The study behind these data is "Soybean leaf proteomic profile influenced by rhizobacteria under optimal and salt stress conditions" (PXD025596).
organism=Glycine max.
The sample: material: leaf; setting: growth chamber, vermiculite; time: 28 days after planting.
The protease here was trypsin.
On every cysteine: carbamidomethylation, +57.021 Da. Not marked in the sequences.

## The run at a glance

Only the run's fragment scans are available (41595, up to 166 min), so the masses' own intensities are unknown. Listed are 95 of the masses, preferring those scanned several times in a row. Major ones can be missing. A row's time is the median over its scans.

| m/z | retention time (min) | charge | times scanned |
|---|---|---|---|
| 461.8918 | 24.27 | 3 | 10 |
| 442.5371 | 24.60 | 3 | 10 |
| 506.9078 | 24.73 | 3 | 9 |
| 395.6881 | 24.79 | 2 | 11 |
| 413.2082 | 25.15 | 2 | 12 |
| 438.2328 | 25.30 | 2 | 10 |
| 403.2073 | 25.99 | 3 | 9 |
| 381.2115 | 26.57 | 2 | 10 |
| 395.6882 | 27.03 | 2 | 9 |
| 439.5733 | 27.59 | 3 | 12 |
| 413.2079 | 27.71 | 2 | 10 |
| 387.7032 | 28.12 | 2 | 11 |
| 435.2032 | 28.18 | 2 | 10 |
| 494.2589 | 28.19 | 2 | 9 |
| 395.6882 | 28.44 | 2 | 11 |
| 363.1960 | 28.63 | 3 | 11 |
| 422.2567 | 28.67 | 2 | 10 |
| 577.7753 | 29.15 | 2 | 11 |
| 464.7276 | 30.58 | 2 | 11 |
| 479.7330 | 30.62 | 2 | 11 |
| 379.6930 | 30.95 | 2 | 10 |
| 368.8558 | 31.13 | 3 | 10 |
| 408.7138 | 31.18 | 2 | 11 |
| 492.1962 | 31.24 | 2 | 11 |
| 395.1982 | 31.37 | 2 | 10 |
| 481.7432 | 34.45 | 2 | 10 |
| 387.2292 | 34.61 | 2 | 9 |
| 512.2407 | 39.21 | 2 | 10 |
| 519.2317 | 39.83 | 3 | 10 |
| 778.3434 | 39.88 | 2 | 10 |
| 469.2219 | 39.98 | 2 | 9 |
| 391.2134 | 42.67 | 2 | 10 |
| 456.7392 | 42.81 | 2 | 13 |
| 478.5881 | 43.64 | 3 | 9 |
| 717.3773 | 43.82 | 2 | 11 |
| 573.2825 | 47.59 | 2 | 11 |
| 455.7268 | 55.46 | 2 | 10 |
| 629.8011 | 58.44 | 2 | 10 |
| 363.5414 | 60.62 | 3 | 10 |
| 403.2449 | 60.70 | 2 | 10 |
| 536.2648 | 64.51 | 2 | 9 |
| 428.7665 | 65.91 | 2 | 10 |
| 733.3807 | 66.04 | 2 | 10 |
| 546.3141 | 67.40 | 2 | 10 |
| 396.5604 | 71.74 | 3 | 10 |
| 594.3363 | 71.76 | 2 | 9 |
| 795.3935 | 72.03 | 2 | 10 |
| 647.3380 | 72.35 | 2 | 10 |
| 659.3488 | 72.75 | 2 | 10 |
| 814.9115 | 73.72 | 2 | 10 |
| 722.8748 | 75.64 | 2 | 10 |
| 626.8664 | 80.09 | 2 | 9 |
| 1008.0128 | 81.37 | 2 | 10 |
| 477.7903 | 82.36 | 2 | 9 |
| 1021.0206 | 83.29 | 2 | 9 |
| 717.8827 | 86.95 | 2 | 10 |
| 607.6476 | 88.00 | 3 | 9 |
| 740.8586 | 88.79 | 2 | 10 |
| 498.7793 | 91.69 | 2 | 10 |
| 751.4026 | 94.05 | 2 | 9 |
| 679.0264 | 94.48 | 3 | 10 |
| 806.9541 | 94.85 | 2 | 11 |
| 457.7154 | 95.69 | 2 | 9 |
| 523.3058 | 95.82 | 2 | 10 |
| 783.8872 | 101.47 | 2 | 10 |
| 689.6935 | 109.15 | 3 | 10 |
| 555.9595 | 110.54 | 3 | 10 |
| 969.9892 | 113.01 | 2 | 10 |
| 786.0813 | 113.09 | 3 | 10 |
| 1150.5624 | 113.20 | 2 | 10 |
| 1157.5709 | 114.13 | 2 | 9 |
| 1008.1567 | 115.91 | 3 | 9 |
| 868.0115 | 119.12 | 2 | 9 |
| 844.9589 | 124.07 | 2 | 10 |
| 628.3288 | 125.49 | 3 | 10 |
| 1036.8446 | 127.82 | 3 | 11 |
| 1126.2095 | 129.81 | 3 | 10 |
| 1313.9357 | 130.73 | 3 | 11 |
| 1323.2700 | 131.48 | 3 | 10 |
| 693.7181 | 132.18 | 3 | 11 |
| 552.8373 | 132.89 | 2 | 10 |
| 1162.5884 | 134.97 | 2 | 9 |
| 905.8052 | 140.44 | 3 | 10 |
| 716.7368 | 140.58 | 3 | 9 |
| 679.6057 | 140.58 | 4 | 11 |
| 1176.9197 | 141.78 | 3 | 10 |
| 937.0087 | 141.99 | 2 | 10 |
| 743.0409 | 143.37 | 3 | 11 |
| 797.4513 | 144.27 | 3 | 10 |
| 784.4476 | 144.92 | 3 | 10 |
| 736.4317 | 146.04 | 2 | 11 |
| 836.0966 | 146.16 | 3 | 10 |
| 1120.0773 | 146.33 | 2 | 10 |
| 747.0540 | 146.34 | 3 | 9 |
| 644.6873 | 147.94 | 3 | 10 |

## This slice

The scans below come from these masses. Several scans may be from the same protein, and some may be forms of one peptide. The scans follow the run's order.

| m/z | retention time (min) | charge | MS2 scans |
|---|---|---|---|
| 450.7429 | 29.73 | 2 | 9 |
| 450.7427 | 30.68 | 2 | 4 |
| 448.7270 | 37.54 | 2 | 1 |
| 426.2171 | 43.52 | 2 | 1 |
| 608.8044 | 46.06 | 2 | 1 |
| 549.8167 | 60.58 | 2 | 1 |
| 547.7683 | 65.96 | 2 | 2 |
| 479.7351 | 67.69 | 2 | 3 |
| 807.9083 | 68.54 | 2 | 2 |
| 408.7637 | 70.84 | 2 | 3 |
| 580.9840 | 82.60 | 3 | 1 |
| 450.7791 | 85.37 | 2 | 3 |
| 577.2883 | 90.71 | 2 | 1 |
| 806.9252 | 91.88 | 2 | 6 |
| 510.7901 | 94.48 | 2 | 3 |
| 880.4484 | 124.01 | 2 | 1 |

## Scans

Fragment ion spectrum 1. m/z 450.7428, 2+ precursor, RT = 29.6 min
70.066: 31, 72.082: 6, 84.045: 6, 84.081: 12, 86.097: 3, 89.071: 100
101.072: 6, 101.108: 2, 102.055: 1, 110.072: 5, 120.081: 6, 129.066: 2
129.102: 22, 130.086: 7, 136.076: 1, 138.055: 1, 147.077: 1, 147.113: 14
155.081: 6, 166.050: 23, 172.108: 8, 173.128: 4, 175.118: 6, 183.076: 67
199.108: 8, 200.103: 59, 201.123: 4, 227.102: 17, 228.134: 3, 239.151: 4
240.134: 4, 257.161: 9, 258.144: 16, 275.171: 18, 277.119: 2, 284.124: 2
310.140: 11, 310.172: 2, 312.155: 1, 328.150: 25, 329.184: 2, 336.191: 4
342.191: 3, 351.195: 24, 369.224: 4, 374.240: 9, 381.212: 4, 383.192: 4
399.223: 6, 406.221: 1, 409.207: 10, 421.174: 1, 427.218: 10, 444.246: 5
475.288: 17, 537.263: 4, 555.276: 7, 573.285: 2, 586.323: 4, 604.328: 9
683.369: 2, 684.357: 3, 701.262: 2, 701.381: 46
Annotated peaks:
147.113: y_1 +K
275.171: y_2 +Q
374.240: y_3 +V
475.288: y_4 +T
604.328: y_5 +E
701.381: y_6 +P
351.195: y_6++
200.103: b_2 +AQ
129.102: y_1-H2O
130.086: y_1-NH3
257.161: y_2-H2O
258.144: y_2-NH3
586.323: y_5-H2O
683.369: y_6-H2O
684.357: y_6-NH3
342.191: y_6-H2O++
406.221: y_7-H2O++
183.076: b_2-NH3
172.108: a_2
173.128: int. TV-CO
199.108: int. PE-CO
201.123: int. TV
227.102: int. PE
228.134: int. VQ
310.140: int. PET-H2O
328.150: int. PET
329.184: int. TVQ
427.218: int. PETV
555.276: int. PETVQ
70.066: Imm-P
72.082: Imm-V
84.045: Imm-E-H2O
84.081: Imm-K-NH3
101.072: Imm-Q
101.108: Imm-K
102.055: Imm-E
Assignment: AQPETVQK
Confidence: confident

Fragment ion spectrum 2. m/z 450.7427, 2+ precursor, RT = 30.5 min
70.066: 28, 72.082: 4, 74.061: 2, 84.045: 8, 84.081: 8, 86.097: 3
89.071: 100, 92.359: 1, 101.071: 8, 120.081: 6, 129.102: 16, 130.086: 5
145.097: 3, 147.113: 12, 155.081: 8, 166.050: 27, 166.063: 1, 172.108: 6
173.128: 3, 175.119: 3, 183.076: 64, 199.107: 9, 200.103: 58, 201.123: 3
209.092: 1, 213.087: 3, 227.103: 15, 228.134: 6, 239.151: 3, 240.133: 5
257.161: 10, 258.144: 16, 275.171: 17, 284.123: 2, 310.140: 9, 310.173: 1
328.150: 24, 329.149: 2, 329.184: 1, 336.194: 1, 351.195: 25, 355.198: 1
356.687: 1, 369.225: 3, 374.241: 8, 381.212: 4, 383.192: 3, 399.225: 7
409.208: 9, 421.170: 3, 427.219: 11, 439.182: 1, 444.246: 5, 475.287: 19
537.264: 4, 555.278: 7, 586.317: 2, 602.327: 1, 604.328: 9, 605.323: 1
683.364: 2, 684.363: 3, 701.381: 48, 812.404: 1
The same precursor as scan 1. Shared peaks include that scan's b_2, y_1, y_2, y_3, y_4, y_5, y_6 and y_6++.
Annotated peaks:
147.113: y_1 +K
275.171: y_2 +Q
374.241: y_3 +V
475.287: y_4 +T
604.328: y_5 +E
701.381: y_6 +P
351.195: y_6++
200.103: b_2 +AQ
129.102: y_1-H2O
130.086: y_1-NH3
257.161: y_2-H2O
258.144: y_2-NH3
586.317: y_5-H2O
683.364: y_6-H2O
183.076: b_2-NH3
172.108: a_2
173.128: int. TV-CO
199.107: int. PE-CO
201.123: int. TV
209.092: int. PE-H2O
227.103: int. PE
228.134: int. VQ
310.140: int. PET-H2O
328.150: int. PET
329.184: int. TVQ
427.219: int. PETV
555.278: int. PETVQ
70.066: Imm-P
72.082: Imm-V
74.061: Imm-T
84.045: Imm-E-H2O
84.081: Imm-K-NH3
101.071: Imm-Q
Assignment: AQPETVQK
Confidence: confident

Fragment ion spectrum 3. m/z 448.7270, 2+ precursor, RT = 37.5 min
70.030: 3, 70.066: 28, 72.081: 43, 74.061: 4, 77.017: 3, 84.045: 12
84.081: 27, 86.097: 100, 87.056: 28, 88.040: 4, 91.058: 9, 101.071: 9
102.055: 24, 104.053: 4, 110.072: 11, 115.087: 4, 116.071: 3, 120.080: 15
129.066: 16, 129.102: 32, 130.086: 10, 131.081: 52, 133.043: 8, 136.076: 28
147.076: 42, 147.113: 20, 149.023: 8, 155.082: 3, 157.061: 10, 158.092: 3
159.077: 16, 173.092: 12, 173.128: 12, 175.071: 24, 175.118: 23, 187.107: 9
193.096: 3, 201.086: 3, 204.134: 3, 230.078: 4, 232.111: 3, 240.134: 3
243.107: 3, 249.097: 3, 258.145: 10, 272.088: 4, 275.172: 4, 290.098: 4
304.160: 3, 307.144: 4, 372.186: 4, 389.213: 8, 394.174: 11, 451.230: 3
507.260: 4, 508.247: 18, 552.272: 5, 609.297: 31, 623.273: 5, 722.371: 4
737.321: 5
Annotated peaks:
147.113: y_1 +K
275.172: y_2 +Q
389.213: y_3 +N
552.272: y_4 +Y
609.297: y_5 +G
722.371: y_6 +L
175.071: b_2 +SS
508.247: b_5 +LGY
129.102: y_1-H2O
130.086: y_1-NH3
258.145: y_2-NH3
372.186: y_3-NH3
157.061: b_2-H2O
147.076: a_2
84.045: Imm-Q-NH3
84.081: Imm-K-NH3
86.097: Imm-L/I
87.056: Imm-N
101.071: Imm-Q
136.076: Imm-Y
Assignment: SSLGYNQK
Confidence: confident

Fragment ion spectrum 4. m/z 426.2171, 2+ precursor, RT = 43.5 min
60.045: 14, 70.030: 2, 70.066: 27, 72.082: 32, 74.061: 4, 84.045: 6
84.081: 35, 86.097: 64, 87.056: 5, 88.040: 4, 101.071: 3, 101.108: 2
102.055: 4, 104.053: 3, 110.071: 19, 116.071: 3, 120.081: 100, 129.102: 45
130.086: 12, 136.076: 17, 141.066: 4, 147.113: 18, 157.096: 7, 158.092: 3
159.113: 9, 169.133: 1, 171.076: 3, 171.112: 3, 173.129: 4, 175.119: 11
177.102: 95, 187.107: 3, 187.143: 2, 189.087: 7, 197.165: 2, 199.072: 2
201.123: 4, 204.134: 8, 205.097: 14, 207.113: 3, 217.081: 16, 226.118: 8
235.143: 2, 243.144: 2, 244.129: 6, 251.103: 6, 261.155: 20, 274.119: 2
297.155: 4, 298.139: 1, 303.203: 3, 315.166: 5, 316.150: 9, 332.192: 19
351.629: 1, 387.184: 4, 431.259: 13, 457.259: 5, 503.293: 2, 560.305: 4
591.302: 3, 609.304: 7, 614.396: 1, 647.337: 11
Annotated peaks:
147.113: y_1 +K
261.155: y_2 +N
332.192: y_3 +A
431.259: y_4 +V
560.305: y_5 +E
647.337: y_6 +S
205.097: b_2 +GF
129.102: y_1-H2O
130.086: y_1-NH3
243.144: y_2-H2O
244.129: y_2-NH3
315.166: y_3-NH3
274.119: b_3-H2O
177.102: a_2
171.112: int. VA
189.087: int. SE-CO
199.072: int. SE-H2O
217.081: int. SE
298.139: int. SEV-H2O
316.150: int. SEV
387.184: int. SEVA
60.045: Imm-S
72.082: Imm-V
84.045: Imm-E-H2O
84.081: Imm-K-NH3
87.056: Imm-N
101.108: Imm-K
102.055: Imm-E
120.081: Imm-F
Assignment: GFSEVANK
Confidence: confident

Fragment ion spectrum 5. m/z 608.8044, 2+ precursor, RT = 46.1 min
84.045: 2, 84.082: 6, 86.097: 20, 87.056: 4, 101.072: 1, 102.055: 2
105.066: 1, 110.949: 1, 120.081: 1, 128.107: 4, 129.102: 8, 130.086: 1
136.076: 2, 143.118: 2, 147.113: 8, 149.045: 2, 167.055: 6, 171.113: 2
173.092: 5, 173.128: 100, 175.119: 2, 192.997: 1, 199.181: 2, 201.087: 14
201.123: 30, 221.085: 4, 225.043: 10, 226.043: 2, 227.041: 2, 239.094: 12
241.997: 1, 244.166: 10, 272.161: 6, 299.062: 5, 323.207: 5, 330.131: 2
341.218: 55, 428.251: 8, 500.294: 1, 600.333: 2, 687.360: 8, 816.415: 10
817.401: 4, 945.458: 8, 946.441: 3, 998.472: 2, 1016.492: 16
Annotated peaks:
147.113: y_1 +K
816.415: y_7
945.458: y_8 +E
1016.492: y_9 +A
201.123: b_2 +SL
272.161: b_3 +A
129.102: y_1-H2O
130.086: y_1-NH3
998.472: y_9-H2O
173.128: a_2
244.166: a_3
173.092: int. AE-CO
201.087: int. AE
84.045: Imm-E-H2O
84.082: Imm-K-NH3
86.097: Imm-L/I
101.072: Imm-Q
102.055: Imm-E
Assignment: SLAEQMSHVSK
Confidence: probable

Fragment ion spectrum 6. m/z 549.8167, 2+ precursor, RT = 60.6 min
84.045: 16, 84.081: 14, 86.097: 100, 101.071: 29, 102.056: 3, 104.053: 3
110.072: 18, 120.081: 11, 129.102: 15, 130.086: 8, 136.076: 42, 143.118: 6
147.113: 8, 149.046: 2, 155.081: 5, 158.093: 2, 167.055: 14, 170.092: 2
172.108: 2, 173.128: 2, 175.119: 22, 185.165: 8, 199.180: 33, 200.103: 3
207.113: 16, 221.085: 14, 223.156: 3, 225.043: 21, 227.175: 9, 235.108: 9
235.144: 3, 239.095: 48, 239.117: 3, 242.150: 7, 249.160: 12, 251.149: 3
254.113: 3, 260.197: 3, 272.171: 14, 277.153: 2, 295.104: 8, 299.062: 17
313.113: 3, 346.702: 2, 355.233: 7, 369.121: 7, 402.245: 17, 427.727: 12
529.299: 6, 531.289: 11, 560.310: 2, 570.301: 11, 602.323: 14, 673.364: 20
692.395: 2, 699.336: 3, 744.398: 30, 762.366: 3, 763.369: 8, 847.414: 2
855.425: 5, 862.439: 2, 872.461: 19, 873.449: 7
Annotated peaks:
175.119: y_1 +R
402.245: y_4 +GAV
531.289: y_5 +E
602.323: y_6 +A
673.364: y_7 +A
744.398: y_8 +A
872.461: y_9 +Q
227.175: b_2 +LL
355.233: b_3 +Q
158.093: y_1-NH3
855.425: y_9-NH3
427.727: y_9-H2O++
199.180: a_2
84.045: Imm-E-H2O
86.097: Imm-L/I
101.071: Imm-Q
102.056: Imm-E
Assignment: LLQAAAEGAVR
Confidence: confident

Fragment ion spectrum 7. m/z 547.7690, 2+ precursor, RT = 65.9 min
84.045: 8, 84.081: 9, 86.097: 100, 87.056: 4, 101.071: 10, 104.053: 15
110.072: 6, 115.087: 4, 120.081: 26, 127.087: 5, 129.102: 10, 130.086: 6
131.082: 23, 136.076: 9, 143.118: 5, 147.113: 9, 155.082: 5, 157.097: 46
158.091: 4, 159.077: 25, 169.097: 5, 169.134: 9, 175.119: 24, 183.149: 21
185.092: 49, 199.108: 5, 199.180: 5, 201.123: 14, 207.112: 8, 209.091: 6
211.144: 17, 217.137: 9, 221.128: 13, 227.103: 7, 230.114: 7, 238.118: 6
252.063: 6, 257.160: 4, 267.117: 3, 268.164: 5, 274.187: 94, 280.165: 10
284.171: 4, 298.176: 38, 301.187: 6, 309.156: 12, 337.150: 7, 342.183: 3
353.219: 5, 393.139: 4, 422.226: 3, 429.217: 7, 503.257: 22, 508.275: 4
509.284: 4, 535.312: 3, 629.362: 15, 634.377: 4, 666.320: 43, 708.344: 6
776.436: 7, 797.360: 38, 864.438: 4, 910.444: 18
Annotated peaks:
175.119: y_1 +R
274.187: y_2 +V
503.257: y_5 +GGD
666.320: y_6 +Y
797.360: y_7 +M
910.444: y_8 +L
185.092: b_2 +SP
298.176: b_3 +L
429.217: b_4 +M
158.091: y_1-NH3
257.160: y_2-NH3
280.165: b_3-H2O
157.097: a_2
183.149: int. PL-CO
211.144: int. PL
342.183: int. PLM
393.139: int. YGGD
86.097: Imm-L/I
104.053: Imm-M
136.076: Imm-Y
Assignment: SPLMYGGDVR
Confidence: confident

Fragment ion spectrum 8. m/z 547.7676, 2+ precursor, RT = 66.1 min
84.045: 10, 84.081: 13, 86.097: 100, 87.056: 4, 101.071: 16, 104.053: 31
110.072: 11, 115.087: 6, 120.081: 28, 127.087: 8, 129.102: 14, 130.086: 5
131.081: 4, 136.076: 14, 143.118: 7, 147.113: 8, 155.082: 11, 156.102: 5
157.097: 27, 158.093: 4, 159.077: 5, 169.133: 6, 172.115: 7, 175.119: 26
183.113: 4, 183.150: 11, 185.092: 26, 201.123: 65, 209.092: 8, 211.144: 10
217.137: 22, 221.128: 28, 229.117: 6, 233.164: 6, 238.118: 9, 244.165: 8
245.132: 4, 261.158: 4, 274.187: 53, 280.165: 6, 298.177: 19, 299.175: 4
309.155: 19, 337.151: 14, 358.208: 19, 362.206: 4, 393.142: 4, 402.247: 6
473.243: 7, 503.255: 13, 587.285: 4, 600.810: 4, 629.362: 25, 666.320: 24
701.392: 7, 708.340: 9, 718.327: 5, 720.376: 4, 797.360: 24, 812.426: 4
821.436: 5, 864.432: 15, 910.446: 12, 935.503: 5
The same precursor as scan 7 and at about the same time. The peaks in common include scan 7's b_2, b_3, y_1, y_2, y_5, y_6, y_7 and y_8.
Annotated peaks:
175.119: y_1 +R
274.187: y_2 +V
503.255: y_5 +GGD
666.320: y_6 +Y
797.360: y_7 +M
910.446: y_8 +L
185.092: b_2 +SP
298.177: b_3 +L
158.093: y_1-NH3
280.165: b_3-H2O
157.097: a_2
183.150: int. PL-CO
211.144: int. PL
217.137: int. LM-CO
245.132: int. LM
393.142: int. YGGD
86.097: Imm-L/I
104.053: Imm-M
136.076: Imm-Y
Assignment: SPLMYGGDVR
Confidence: confident

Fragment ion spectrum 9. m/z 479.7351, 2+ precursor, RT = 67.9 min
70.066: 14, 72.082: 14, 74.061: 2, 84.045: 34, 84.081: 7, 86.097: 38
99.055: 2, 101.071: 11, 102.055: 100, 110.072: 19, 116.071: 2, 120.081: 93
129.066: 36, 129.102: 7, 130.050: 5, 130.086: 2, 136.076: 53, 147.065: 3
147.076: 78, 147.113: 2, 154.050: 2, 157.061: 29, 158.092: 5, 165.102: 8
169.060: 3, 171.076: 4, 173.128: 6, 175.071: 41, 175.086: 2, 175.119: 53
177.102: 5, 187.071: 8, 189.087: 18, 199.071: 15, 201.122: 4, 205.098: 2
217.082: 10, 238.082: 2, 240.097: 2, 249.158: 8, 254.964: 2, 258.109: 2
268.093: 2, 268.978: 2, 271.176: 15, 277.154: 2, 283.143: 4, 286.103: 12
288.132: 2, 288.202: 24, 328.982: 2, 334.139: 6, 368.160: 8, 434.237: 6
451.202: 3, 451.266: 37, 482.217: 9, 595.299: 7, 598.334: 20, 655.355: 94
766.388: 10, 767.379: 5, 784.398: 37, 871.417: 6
Annotated peaks:
175.119: y_1 +R
288.202: y_2 +I
451.266: y_3 +Y
598.334: y_4 +F
655.355: y_5 +G
784.398: y_6 +E
175.071: b_2 +SS
158.092: y_1-NH3
271.176: y_2-NH3
434.237: y_3-NH3
766.388: y_6-H2O
157.061: b_2-H2O
286.103: b_3-H2O
147.076: a_2
169.060: int. EG-H2O
177.102: int. GF-CO
187.071: int. EG
189.087: int. SE-CO
199.071: int. SE-H2O
205.098: int. GF
217.082: int. SE
249.158: int. YI-CO
277.154: int. YI
334.139: int. EGF
368.160: int. GFY
84.045: Imm-E-H2O
86.097: Imm-L/I
102.055: Imm-E
120.081: Imm-F
136.076: Imm-Y
Assignment: SSEGFYIR
Confidence: confident

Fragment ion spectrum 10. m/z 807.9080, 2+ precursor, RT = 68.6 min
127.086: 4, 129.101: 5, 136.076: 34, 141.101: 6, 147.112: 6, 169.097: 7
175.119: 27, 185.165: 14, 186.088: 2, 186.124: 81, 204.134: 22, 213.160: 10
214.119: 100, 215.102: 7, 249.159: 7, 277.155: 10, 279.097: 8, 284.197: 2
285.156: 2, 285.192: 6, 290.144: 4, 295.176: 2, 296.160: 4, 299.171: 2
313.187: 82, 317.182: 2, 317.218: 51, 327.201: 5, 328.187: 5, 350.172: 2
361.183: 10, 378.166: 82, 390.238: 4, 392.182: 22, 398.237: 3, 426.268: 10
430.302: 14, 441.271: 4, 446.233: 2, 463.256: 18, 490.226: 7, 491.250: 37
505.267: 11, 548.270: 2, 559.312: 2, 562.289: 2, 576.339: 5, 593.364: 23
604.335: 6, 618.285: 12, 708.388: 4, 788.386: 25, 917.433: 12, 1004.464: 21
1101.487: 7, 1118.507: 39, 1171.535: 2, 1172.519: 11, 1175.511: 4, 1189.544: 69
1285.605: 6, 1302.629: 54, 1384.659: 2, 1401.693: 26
Annotated peaks:
175.119: y_1 +R
290.144: y_2 +D
361.183: y_3 +A
490.226: y_4 +E
618.285: y_5 +Q
788.386: y_7 +GI
917.433: y_8 +E
1004.464: y_9 +S
1118.507: y_10 +N
1189.544: y_11 +A
1302.629: y_12 +I
1401.693: y_13 +V
214.119: b_2 +NV
313.187: b_3 +V
426.268: b_4 +I
1101.487: y_10-NH3
1171.535: y_11-H2O
1172.519: y_11-NH3
1285.605: y_12-NH3
1384.659: y_13-NH3
295.176: b_3-H2O
296.160: b_3-NH3
186.124: a_2
285.192: a_3
185.165: int. VI-CO
186.088: int. AN
213.160: int. VI
284.197: int. VIA
299.171: int. IAN
398.237: int. VIAN
Assignment: NVVIANSEGIQEADR
Confidence: confident

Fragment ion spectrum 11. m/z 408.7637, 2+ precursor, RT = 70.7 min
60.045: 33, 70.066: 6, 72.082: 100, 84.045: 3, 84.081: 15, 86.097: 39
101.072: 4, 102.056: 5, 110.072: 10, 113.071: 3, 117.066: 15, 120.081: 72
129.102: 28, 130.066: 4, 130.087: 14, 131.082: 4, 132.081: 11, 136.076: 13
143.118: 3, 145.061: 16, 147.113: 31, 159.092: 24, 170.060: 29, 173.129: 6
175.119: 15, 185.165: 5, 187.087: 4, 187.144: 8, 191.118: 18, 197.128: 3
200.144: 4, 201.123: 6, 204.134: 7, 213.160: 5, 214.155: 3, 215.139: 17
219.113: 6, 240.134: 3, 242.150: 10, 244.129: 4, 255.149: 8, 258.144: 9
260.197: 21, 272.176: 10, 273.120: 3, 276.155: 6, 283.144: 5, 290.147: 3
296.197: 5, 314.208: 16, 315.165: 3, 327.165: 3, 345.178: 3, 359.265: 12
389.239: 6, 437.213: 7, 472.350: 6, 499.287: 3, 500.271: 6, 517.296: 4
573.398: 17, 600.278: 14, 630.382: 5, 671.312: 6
Annotated peaks:
147.113: y_1 +K
260.197: y_2 +L
359.265: y_3 +V
472.350: y_4 +I
573.398: y_5 +T
145.061: b_2 +SG
244.129: b_3 +V
345.178: b_4 +T
129.102: y_1-H2O
130.087: y_1-NH3
327.165: b_4-H2O
60.045: a_1
117.066: a_2
240.134: int. GVT-H2O
258.144: int. GVT
296.197: int. VTI-H2O
314.208: int. VTI
72.082: Imm-V
84.081: Imm-K-NH3
86.097: Imm-L/I
Assignment: SGVTIVLK
Confidence: confident

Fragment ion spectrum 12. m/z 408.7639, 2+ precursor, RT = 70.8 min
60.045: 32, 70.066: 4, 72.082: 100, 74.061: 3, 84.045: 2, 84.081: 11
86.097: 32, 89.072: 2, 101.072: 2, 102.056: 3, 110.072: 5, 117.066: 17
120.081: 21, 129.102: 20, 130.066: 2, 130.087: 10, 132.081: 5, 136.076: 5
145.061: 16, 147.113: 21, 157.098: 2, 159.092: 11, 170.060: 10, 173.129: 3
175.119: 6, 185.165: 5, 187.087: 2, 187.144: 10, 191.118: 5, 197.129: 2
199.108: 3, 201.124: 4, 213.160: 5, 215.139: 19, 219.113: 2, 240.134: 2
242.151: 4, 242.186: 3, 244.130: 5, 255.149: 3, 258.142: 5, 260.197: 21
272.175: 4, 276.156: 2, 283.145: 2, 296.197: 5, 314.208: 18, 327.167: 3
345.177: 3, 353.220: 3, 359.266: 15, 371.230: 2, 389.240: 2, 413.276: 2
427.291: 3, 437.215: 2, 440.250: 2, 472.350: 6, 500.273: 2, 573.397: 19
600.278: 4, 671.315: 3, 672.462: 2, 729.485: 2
The same precursor as scan 11 and at about the same time. The peaks in common include scan 11's b_2, b_3, b_4, y_1, y_2, y_3, y_4 and y_5.
Annotated peaks:
147.113: y_1 +K
260.197: y_2 +L
359.266: y_3 +V
472.350: y_4 +I
573.397: y_5 +T
672.462: y_6 +V
729.485: y_7 +G
145.061: b_2 +SG
244.130: b_3 +V
345.177: b_4 +T
129.102: y_1-H2O
130.087: y_1-NH3
242.186: y_2-H2O
327.167: b_4-H2O
440.250: b_5-H2O
60.045: a_1
117.066: a_2
157.098: int. GV
173.129: int. VT-CO
185.165: int. IV-CO
187.144: int. TI-CO
197.129: int. TI-H2O
201.124: int. VT
213.160: int. IV
215.139: int. TI
296.197: int. VTI-H2O
314.208: int. VTI
371.230: int. GVTI
413.276: int. VTIV
427.291: int. TIVL
72.082: Imm-V
74.061: Imm-T
84.081: Imm-K-NH3
86.097: Imm-L/I
Assignment: SGVTIVLK
Confidence: confident

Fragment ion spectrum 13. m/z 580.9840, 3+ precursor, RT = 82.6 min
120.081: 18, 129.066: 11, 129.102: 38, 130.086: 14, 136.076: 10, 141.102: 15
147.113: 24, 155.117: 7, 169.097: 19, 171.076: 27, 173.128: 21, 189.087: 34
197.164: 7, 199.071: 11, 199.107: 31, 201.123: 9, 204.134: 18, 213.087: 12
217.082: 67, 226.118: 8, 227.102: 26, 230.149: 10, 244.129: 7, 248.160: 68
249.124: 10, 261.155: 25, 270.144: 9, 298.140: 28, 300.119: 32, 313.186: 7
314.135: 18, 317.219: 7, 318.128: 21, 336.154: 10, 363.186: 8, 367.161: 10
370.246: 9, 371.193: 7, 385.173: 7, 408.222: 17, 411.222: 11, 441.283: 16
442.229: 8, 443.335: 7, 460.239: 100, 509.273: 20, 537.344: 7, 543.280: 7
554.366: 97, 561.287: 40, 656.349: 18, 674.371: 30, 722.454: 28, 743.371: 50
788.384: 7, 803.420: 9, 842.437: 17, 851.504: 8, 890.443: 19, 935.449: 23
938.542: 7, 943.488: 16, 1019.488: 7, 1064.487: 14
Annotated peaks:
147.113: y_1 +K
248.160: y_2 +T
363.186: y_3 +D
460.239: y_4 +P
561.287: y_5 +T
674.371: y_6 +L
803.420: y_7 +E
890.443: y_8 +S
1019.488: y_9 +E
370.246: b_3 +KQL
441.283: b_4 +A
554.366: b_5 +L
722.454: b_7 +PA
851.504: b_8 +E
129.102: y_1-H2O
130.086: y_1-NH3
230.149: y_2-H2O
442.229: y_4-H2O
543.280: y_5-H2O
120.081: b_2-H2O++
537.344: b_5-NH3
141.102: int. PA-CO
169.097: int. PA
189.087: int. ES-CO
199.071: int. ES-H2O
199.107: int. TP
213.087: int. PD
217.082: int. ES
298.140: int. PAE
313.186: int. QLA
314.135: int. TPD
385.173: int. PAES
411.222: int. LPAE
Assignment: KQLALPAESELTPDTK
Confidence: confident

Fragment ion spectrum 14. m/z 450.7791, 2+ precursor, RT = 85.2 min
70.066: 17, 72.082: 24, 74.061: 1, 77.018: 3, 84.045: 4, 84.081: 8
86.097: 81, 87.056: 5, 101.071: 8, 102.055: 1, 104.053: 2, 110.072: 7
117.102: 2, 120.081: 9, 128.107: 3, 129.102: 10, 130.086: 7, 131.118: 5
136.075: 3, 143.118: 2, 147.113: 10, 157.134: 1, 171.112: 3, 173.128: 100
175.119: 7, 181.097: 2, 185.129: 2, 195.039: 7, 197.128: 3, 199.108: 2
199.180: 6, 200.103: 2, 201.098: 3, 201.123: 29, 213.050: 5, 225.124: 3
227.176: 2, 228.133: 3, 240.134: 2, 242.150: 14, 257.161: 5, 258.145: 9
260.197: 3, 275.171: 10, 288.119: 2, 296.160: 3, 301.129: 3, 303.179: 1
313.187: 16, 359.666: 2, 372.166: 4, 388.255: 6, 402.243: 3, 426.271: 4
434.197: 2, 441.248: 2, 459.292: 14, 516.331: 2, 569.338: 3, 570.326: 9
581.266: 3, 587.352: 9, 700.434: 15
Annotated peaks:
147.113: y_1 +K
275.171: y_2 +Q
388.255: y_3 +L
459.292: y_4 +A
587.352: y_5 +Q
700.434: y_6 +L
201.123: b_2 +SL
129.102: y_1-H2O
130.086: y_1-NH3
257.161: y_2-H2O
258.145: y_2-NH3
570.326: y_5-NH3
173.128: a_2
157.134: int. AL-CO
185.129: int. AL
199.180: int. LL-CO
200.103: int. QA
227.176: int. LL
242.150: int. LQ
313.187: int. LQA
426.271: int. LLQA
441.248: int. QALQ
84.045: Imm-Q-NH3
84.081: Imm-K-NH3
86.097: Imm-L/I
101.071: Imm-Q
Assignment: SLLQALQK
Confidence: confident

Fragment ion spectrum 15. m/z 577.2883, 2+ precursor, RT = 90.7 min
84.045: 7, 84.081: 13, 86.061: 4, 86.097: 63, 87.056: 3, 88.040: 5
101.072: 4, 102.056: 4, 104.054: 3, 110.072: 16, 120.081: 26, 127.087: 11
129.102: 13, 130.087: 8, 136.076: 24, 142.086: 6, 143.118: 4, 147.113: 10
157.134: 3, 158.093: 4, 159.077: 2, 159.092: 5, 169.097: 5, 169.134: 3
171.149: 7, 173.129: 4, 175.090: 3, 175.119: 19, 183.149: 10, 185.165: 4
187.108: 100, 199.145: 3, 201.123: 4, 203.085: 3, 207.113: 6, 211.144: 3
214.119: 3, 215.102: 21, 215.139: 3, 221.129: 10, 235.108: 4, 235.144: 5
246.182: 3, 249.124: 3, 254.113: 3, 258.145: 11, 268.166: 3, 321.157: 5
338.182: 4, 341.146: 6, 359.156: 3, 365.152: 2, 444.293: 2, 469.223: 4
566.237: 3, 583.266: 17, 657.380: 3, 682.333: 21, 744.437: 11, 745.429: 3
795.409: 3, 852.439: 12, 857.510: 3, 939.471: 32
Annotated peaks:
175.119: y_1 +R
338.182: y_2 +Y
469.223: y_3 +M
583.266: y_4 +N
682.333: y_5 +V
852.439: y_7 +GL
939.471: y_8 +S
215.102: b_2 +DV
359.156: b_4 +SG
158.093: y_1-NH3
321.157: y_2-NH3
566.237: y_4-NH3
341.146: b_4-H2O
88.040: a_1
187.108: a_2
214.119: int. VN
258.145: int. SGL
86.097: Imm-L/I
87.056: Imm-N
104.054: Imm-M
136.076: Imm-Y
Assignment: DVSGLVNMYR
Confidence: confident

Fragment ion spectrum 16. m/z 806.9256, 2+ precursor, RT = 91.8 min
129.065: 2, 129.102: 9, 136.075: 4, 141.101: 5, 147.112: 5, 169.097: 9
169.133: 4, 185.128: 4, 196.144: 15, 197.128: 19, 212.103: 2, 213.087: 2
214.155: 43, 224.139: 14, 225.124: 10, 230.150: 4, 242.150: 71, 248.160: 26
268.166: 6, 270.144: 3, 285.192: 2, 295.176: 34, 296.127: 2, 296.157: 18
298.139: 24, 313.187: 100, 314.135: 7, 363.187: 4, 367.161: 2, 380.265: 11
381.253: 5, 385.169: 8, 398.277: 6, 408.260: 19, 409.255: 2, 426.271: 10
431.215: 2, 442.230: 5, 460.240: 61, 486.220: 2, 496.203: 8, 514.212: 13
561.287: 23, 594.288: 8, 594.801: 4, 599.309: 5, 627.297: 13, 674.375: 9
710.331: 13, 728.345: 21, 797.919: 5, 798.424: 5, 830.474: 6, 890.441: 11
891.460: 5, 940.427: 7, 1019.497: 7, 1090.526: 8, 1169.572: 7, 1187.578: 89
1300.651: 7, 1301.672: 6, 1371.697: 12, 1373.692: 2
Against scan 13, the neutral mass is about 128.09 Da lighter. Recurring here: scan 13's y_1, y_2, y_3, y_4, y_5, y_6, y_8 and y_9. Moved by the same mass: scan 13's b_3 to 242.150 (b_2 here), b_4 to 313.187 (b_3 here), b_5 to 426.271 (b_4 here).
Annotated peaks:
147.112: y_1 +K
248.160: y_2 +T
363.187: y_3 +D
460.240: y_4 +P
561.287: y_5 +T
674.375: y_6 +L
890.441: y_8 +SE
1019.497: y_9 +E
1090.526: y_10 +A
1187.578: y_11 +P
594.288: y_11++
1300.651: y_12 +L
1371.697: y_13 +A
242.150: b_2 +QL
313.187: b_3 +A
426.271: b_4 +L
129.102: y_1-H2O
230.150: y_2-H2O
442.230: y_4-H2O
1169.572: y_11-H2O
224.139: b_2-H2O
225.124: b_2-NH3
295.176: b_3-H2O
296.157: b_3-NH3
408.260: b_4-H2O
214.155: a_2
285.192: a_3
398.277: a_4
797.919: parent-H2O++
141.101: int. PA-CO
169.097: int. PA
185.128: int. LA
213.087: int. PD
298.139: int. PAE
314.135: int. TPD
385.169: int. PAES
431.215: int. SELT
514.212: int. PAESE
627.297: int. PAESEL
798.424: parent-H2O++ 13C
Assignment: QLALPAESELTPDTK
Confidence: confident

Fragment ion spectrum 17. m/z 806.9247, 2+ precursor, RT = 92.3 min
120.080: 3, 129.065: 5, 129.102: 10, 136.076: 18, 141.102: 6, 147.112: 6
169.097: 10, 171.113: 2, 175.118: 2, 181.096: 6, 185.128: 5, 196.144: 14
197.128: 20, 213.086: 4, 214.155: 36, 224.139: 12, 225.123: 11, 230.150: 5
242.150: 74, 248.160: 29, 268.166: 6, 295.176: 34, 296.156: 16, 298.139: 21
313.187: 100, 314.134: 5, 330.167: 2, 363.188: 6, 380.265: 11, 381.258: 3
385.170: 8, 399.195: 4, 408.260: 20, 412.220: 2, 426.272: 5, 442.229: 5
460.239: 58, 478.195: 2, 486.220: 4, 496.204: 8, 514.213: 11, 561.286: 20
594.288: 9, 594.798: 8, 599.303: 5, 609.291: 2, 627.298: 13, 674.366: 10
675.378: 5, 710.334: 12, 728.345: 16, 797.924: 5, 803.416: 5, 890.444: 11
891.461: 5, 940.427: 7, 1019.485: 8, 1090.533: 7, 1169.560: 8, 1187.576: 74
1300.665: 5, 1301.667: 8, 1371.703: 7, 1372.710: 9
Same precursor as scan 16 and at about the same time. Recurring here: that scan's y_6, y_8, y_9, y_10, y_11, y_11++, y_12 and y_13.
Annotated peaks:
147.112: y_1 +K
248.160: y_2 +T
363.188: y_3 +D
460.239: y_4 +P
561.286: y_5 +T
674.366: y_6 +L
803.416: y_7 +E
890.444: y_8 +S
1019.485: y_9 +E
1090.533: y_10 +A
1187.576: y_11 +P
594.288: y_11++
1300.665: y_12 +L
1371.703: y_13 +A
242.150: b_2 +QL
313.187: b_3 +A
426.272: b_4 +L
129.102: y_1-H2O
230.150: y_2-H2O
442.229: y_4-H2O
1169.560: y_11-H2O
224.139: b_2-H2O
225.123: b_2-NH3
295.176: b_3-H2O
296.156: b_3-NH3
408.260: b_4-H2O
214.155: a_2
797.924: parent-H2O++
141.102: int. PA-CO
169.097: int. PA
185.128: int. LA
213.086: int. PD
298.139: int. PAE
314.134: int. TPD
330.167: int. SEL
385.170: int. PAES
514.213: int. PAESE
627.298: int. PAESEL
1301.667: y_12 13C
1372.710: y_13 13C
Assignment: QLALPAESELTPDTK
Confidence: confident

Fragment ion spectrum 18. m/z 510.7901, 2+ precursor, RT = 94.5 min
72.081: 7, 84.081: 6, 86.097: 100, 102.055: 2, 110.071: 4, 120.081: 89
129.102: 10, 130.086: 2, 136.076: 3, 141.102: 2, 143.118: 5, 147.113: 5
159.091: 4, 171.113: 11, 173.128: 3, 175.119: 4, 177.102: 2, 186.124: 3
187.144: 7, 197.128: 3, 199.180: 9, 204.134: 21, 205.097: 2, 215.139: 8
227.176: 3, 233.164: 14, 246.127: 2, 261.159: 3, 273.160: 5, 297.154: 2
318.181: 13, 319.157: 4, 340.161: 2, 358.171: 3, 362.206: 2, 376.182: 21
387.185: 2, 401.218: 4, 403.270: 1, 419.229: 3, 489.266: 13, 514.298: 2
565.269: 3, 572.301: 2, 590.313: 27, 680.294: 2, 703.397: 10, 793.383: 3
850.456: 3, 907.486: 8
Annotated peaks:
147.113: y_1 +K
204.134: y_2 +G
319.157: y_3 +D
376.182: y_4 +G
489.266: y_5 +I
590.313: y_6 +T
703.397: y_7 +I
907.486: y_9 +GF
171.113: b_2 +LG
318.181: b_3 +F
129.102: y_1-H2O
130.086: y_1-NH3
186.124: y_2-H2O
358.171: y_4-H2O
572.301: y_6-H2O
514.298: b_5-H2O
143.118: a_2
177.102: int. GF-CO
187.144: int. IT-CO
197.128: int. IT-H2O
205.097: int. GF
215.139: int. IT
233.164: int. FI-CO
261.159: int. FI
362.206: int. FIT
387.185: int. TIGD
419.229: int. GFIT
84.081: Imm-K-NH3
86.097: Imm-L/I
120.081: Imm-F
Assignment: LGFITIGDGK
Confidence: confident

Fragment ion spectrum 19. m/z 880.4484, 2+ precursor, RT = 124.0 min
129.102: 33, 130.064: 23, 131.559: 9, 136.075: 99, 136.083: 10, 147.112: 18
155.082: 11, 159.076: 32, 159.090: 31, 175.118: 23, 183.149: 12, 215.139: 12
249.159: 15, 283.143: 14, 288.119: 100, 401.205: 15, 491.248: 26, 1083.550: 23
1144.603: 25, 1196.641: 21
Annotated peaks:
147.112: y_1 +K
491.248: y_4 +SEQ
1083.550: y_9
1196.641: y_10 +L
159.076: b_2 +TG
288.119: b_3 +E
401.205: b_4 +I
129.102: y_1-H2O
136.075: Imm-Y
Assignment: TGEIYLAFFNLSEQK
Confidence: confident

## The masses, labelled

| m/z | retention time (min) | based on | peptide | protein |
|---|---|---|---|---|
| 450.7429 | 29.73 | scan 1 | AQPETVQK | Acyl carrier protein (A0A0R0JYM4) |
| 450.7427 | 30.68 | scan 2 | AQPETVQK | Acyl carrier protein (A0A0R0JYM4) |
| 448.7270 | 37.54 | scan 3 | SSLGYNQK | Uncharacterized protein (I1MLH0) |
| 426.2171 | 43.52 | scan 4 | GFSEVANK | Alpha-galactosidase (I1KSW9) |
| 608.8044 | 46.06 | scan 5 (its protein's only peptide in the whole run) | SLAEQMSHVSK | Protein PAIR1 (K7L059) (rests on one peptide) |
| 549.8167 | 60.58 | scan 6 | LLQAAAEGAVR | Uncharacterized protein (I1MLH0) |
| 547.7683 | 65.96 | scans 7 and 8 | SPLMYGGDVR | Alpha-galactosidase (I1KSW9) |
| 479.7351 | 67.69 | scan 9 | SSEGFYIR | Glucose-1-phosphate adenylyltransferase (A0A0R0F6M9) |
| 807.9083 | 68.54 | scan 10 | NVVIANSEGIQEADR | Glucose-1-phosphate adenylyltransferase (A0A0R0F6M9) |
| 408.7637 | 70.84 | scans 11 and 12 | SGVTIVLK | Glucose-1-phosphate adenylyltransferase (A0A0R0F6M9) |
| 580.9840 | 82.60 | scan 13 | KQLALPAESELTPDTK | Acyl carrier protein (A0A0R0JYM4) |
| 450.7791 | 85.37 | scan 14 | SLLQALQK | DUF7148 domain-containing protein (I1L9F4) |
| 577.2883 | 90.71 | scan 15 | DVSGLVNMYR | Alpha-galactosidase (I1KSW9) |
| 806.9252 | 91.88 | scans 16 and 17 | QLALPAESELTPDTK | Acyl carrier protein (A0A0R0JYM4) |
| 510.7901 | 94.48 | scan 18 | LGFITIGDGK | DUF7148 domain-containing protein (I1L9F4) |
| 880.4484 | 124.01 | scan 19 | TGEIYLAFFNLSEQK | Alpha-galactosidase (I1KSW9) |

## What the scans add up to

- Scans 1, 2, 13, 16 and 17: 3 peptides of Acyl carrier protein (LOC100500644, A0A0R0JYM4). These scans cover residues 102-109 and 116-131 of its 186 residues.
- Scans 3 and 6: 2 peptides of Uncharacterized protein (LOC100818484, I1MLH0). These scans cover residues 44-51 and 329-339 of its 587 residues.
- Scans 4, 7, 8, 15 and 19: 4 peptides of Alpha-galactosidase (LOC100802840, I1KSW9). These scans cover residues 122-129, 266-275, 356-365 and 564-578 of its 635 residues.
- Scans 9, 10, 11 and 12: 3 peptides of Glucose-1-phosphate adenylyltransferase (LOC100792088, A0A0R0F6M9). These scans cover residues 483-513 of its 523 residues.
- Scans 14 and 18: 2 peptides of DUF7148 domain-containing protein (LOC100798808, I1L9F4). These scans cover residues 122-131 and 175-182 of its 189 residues.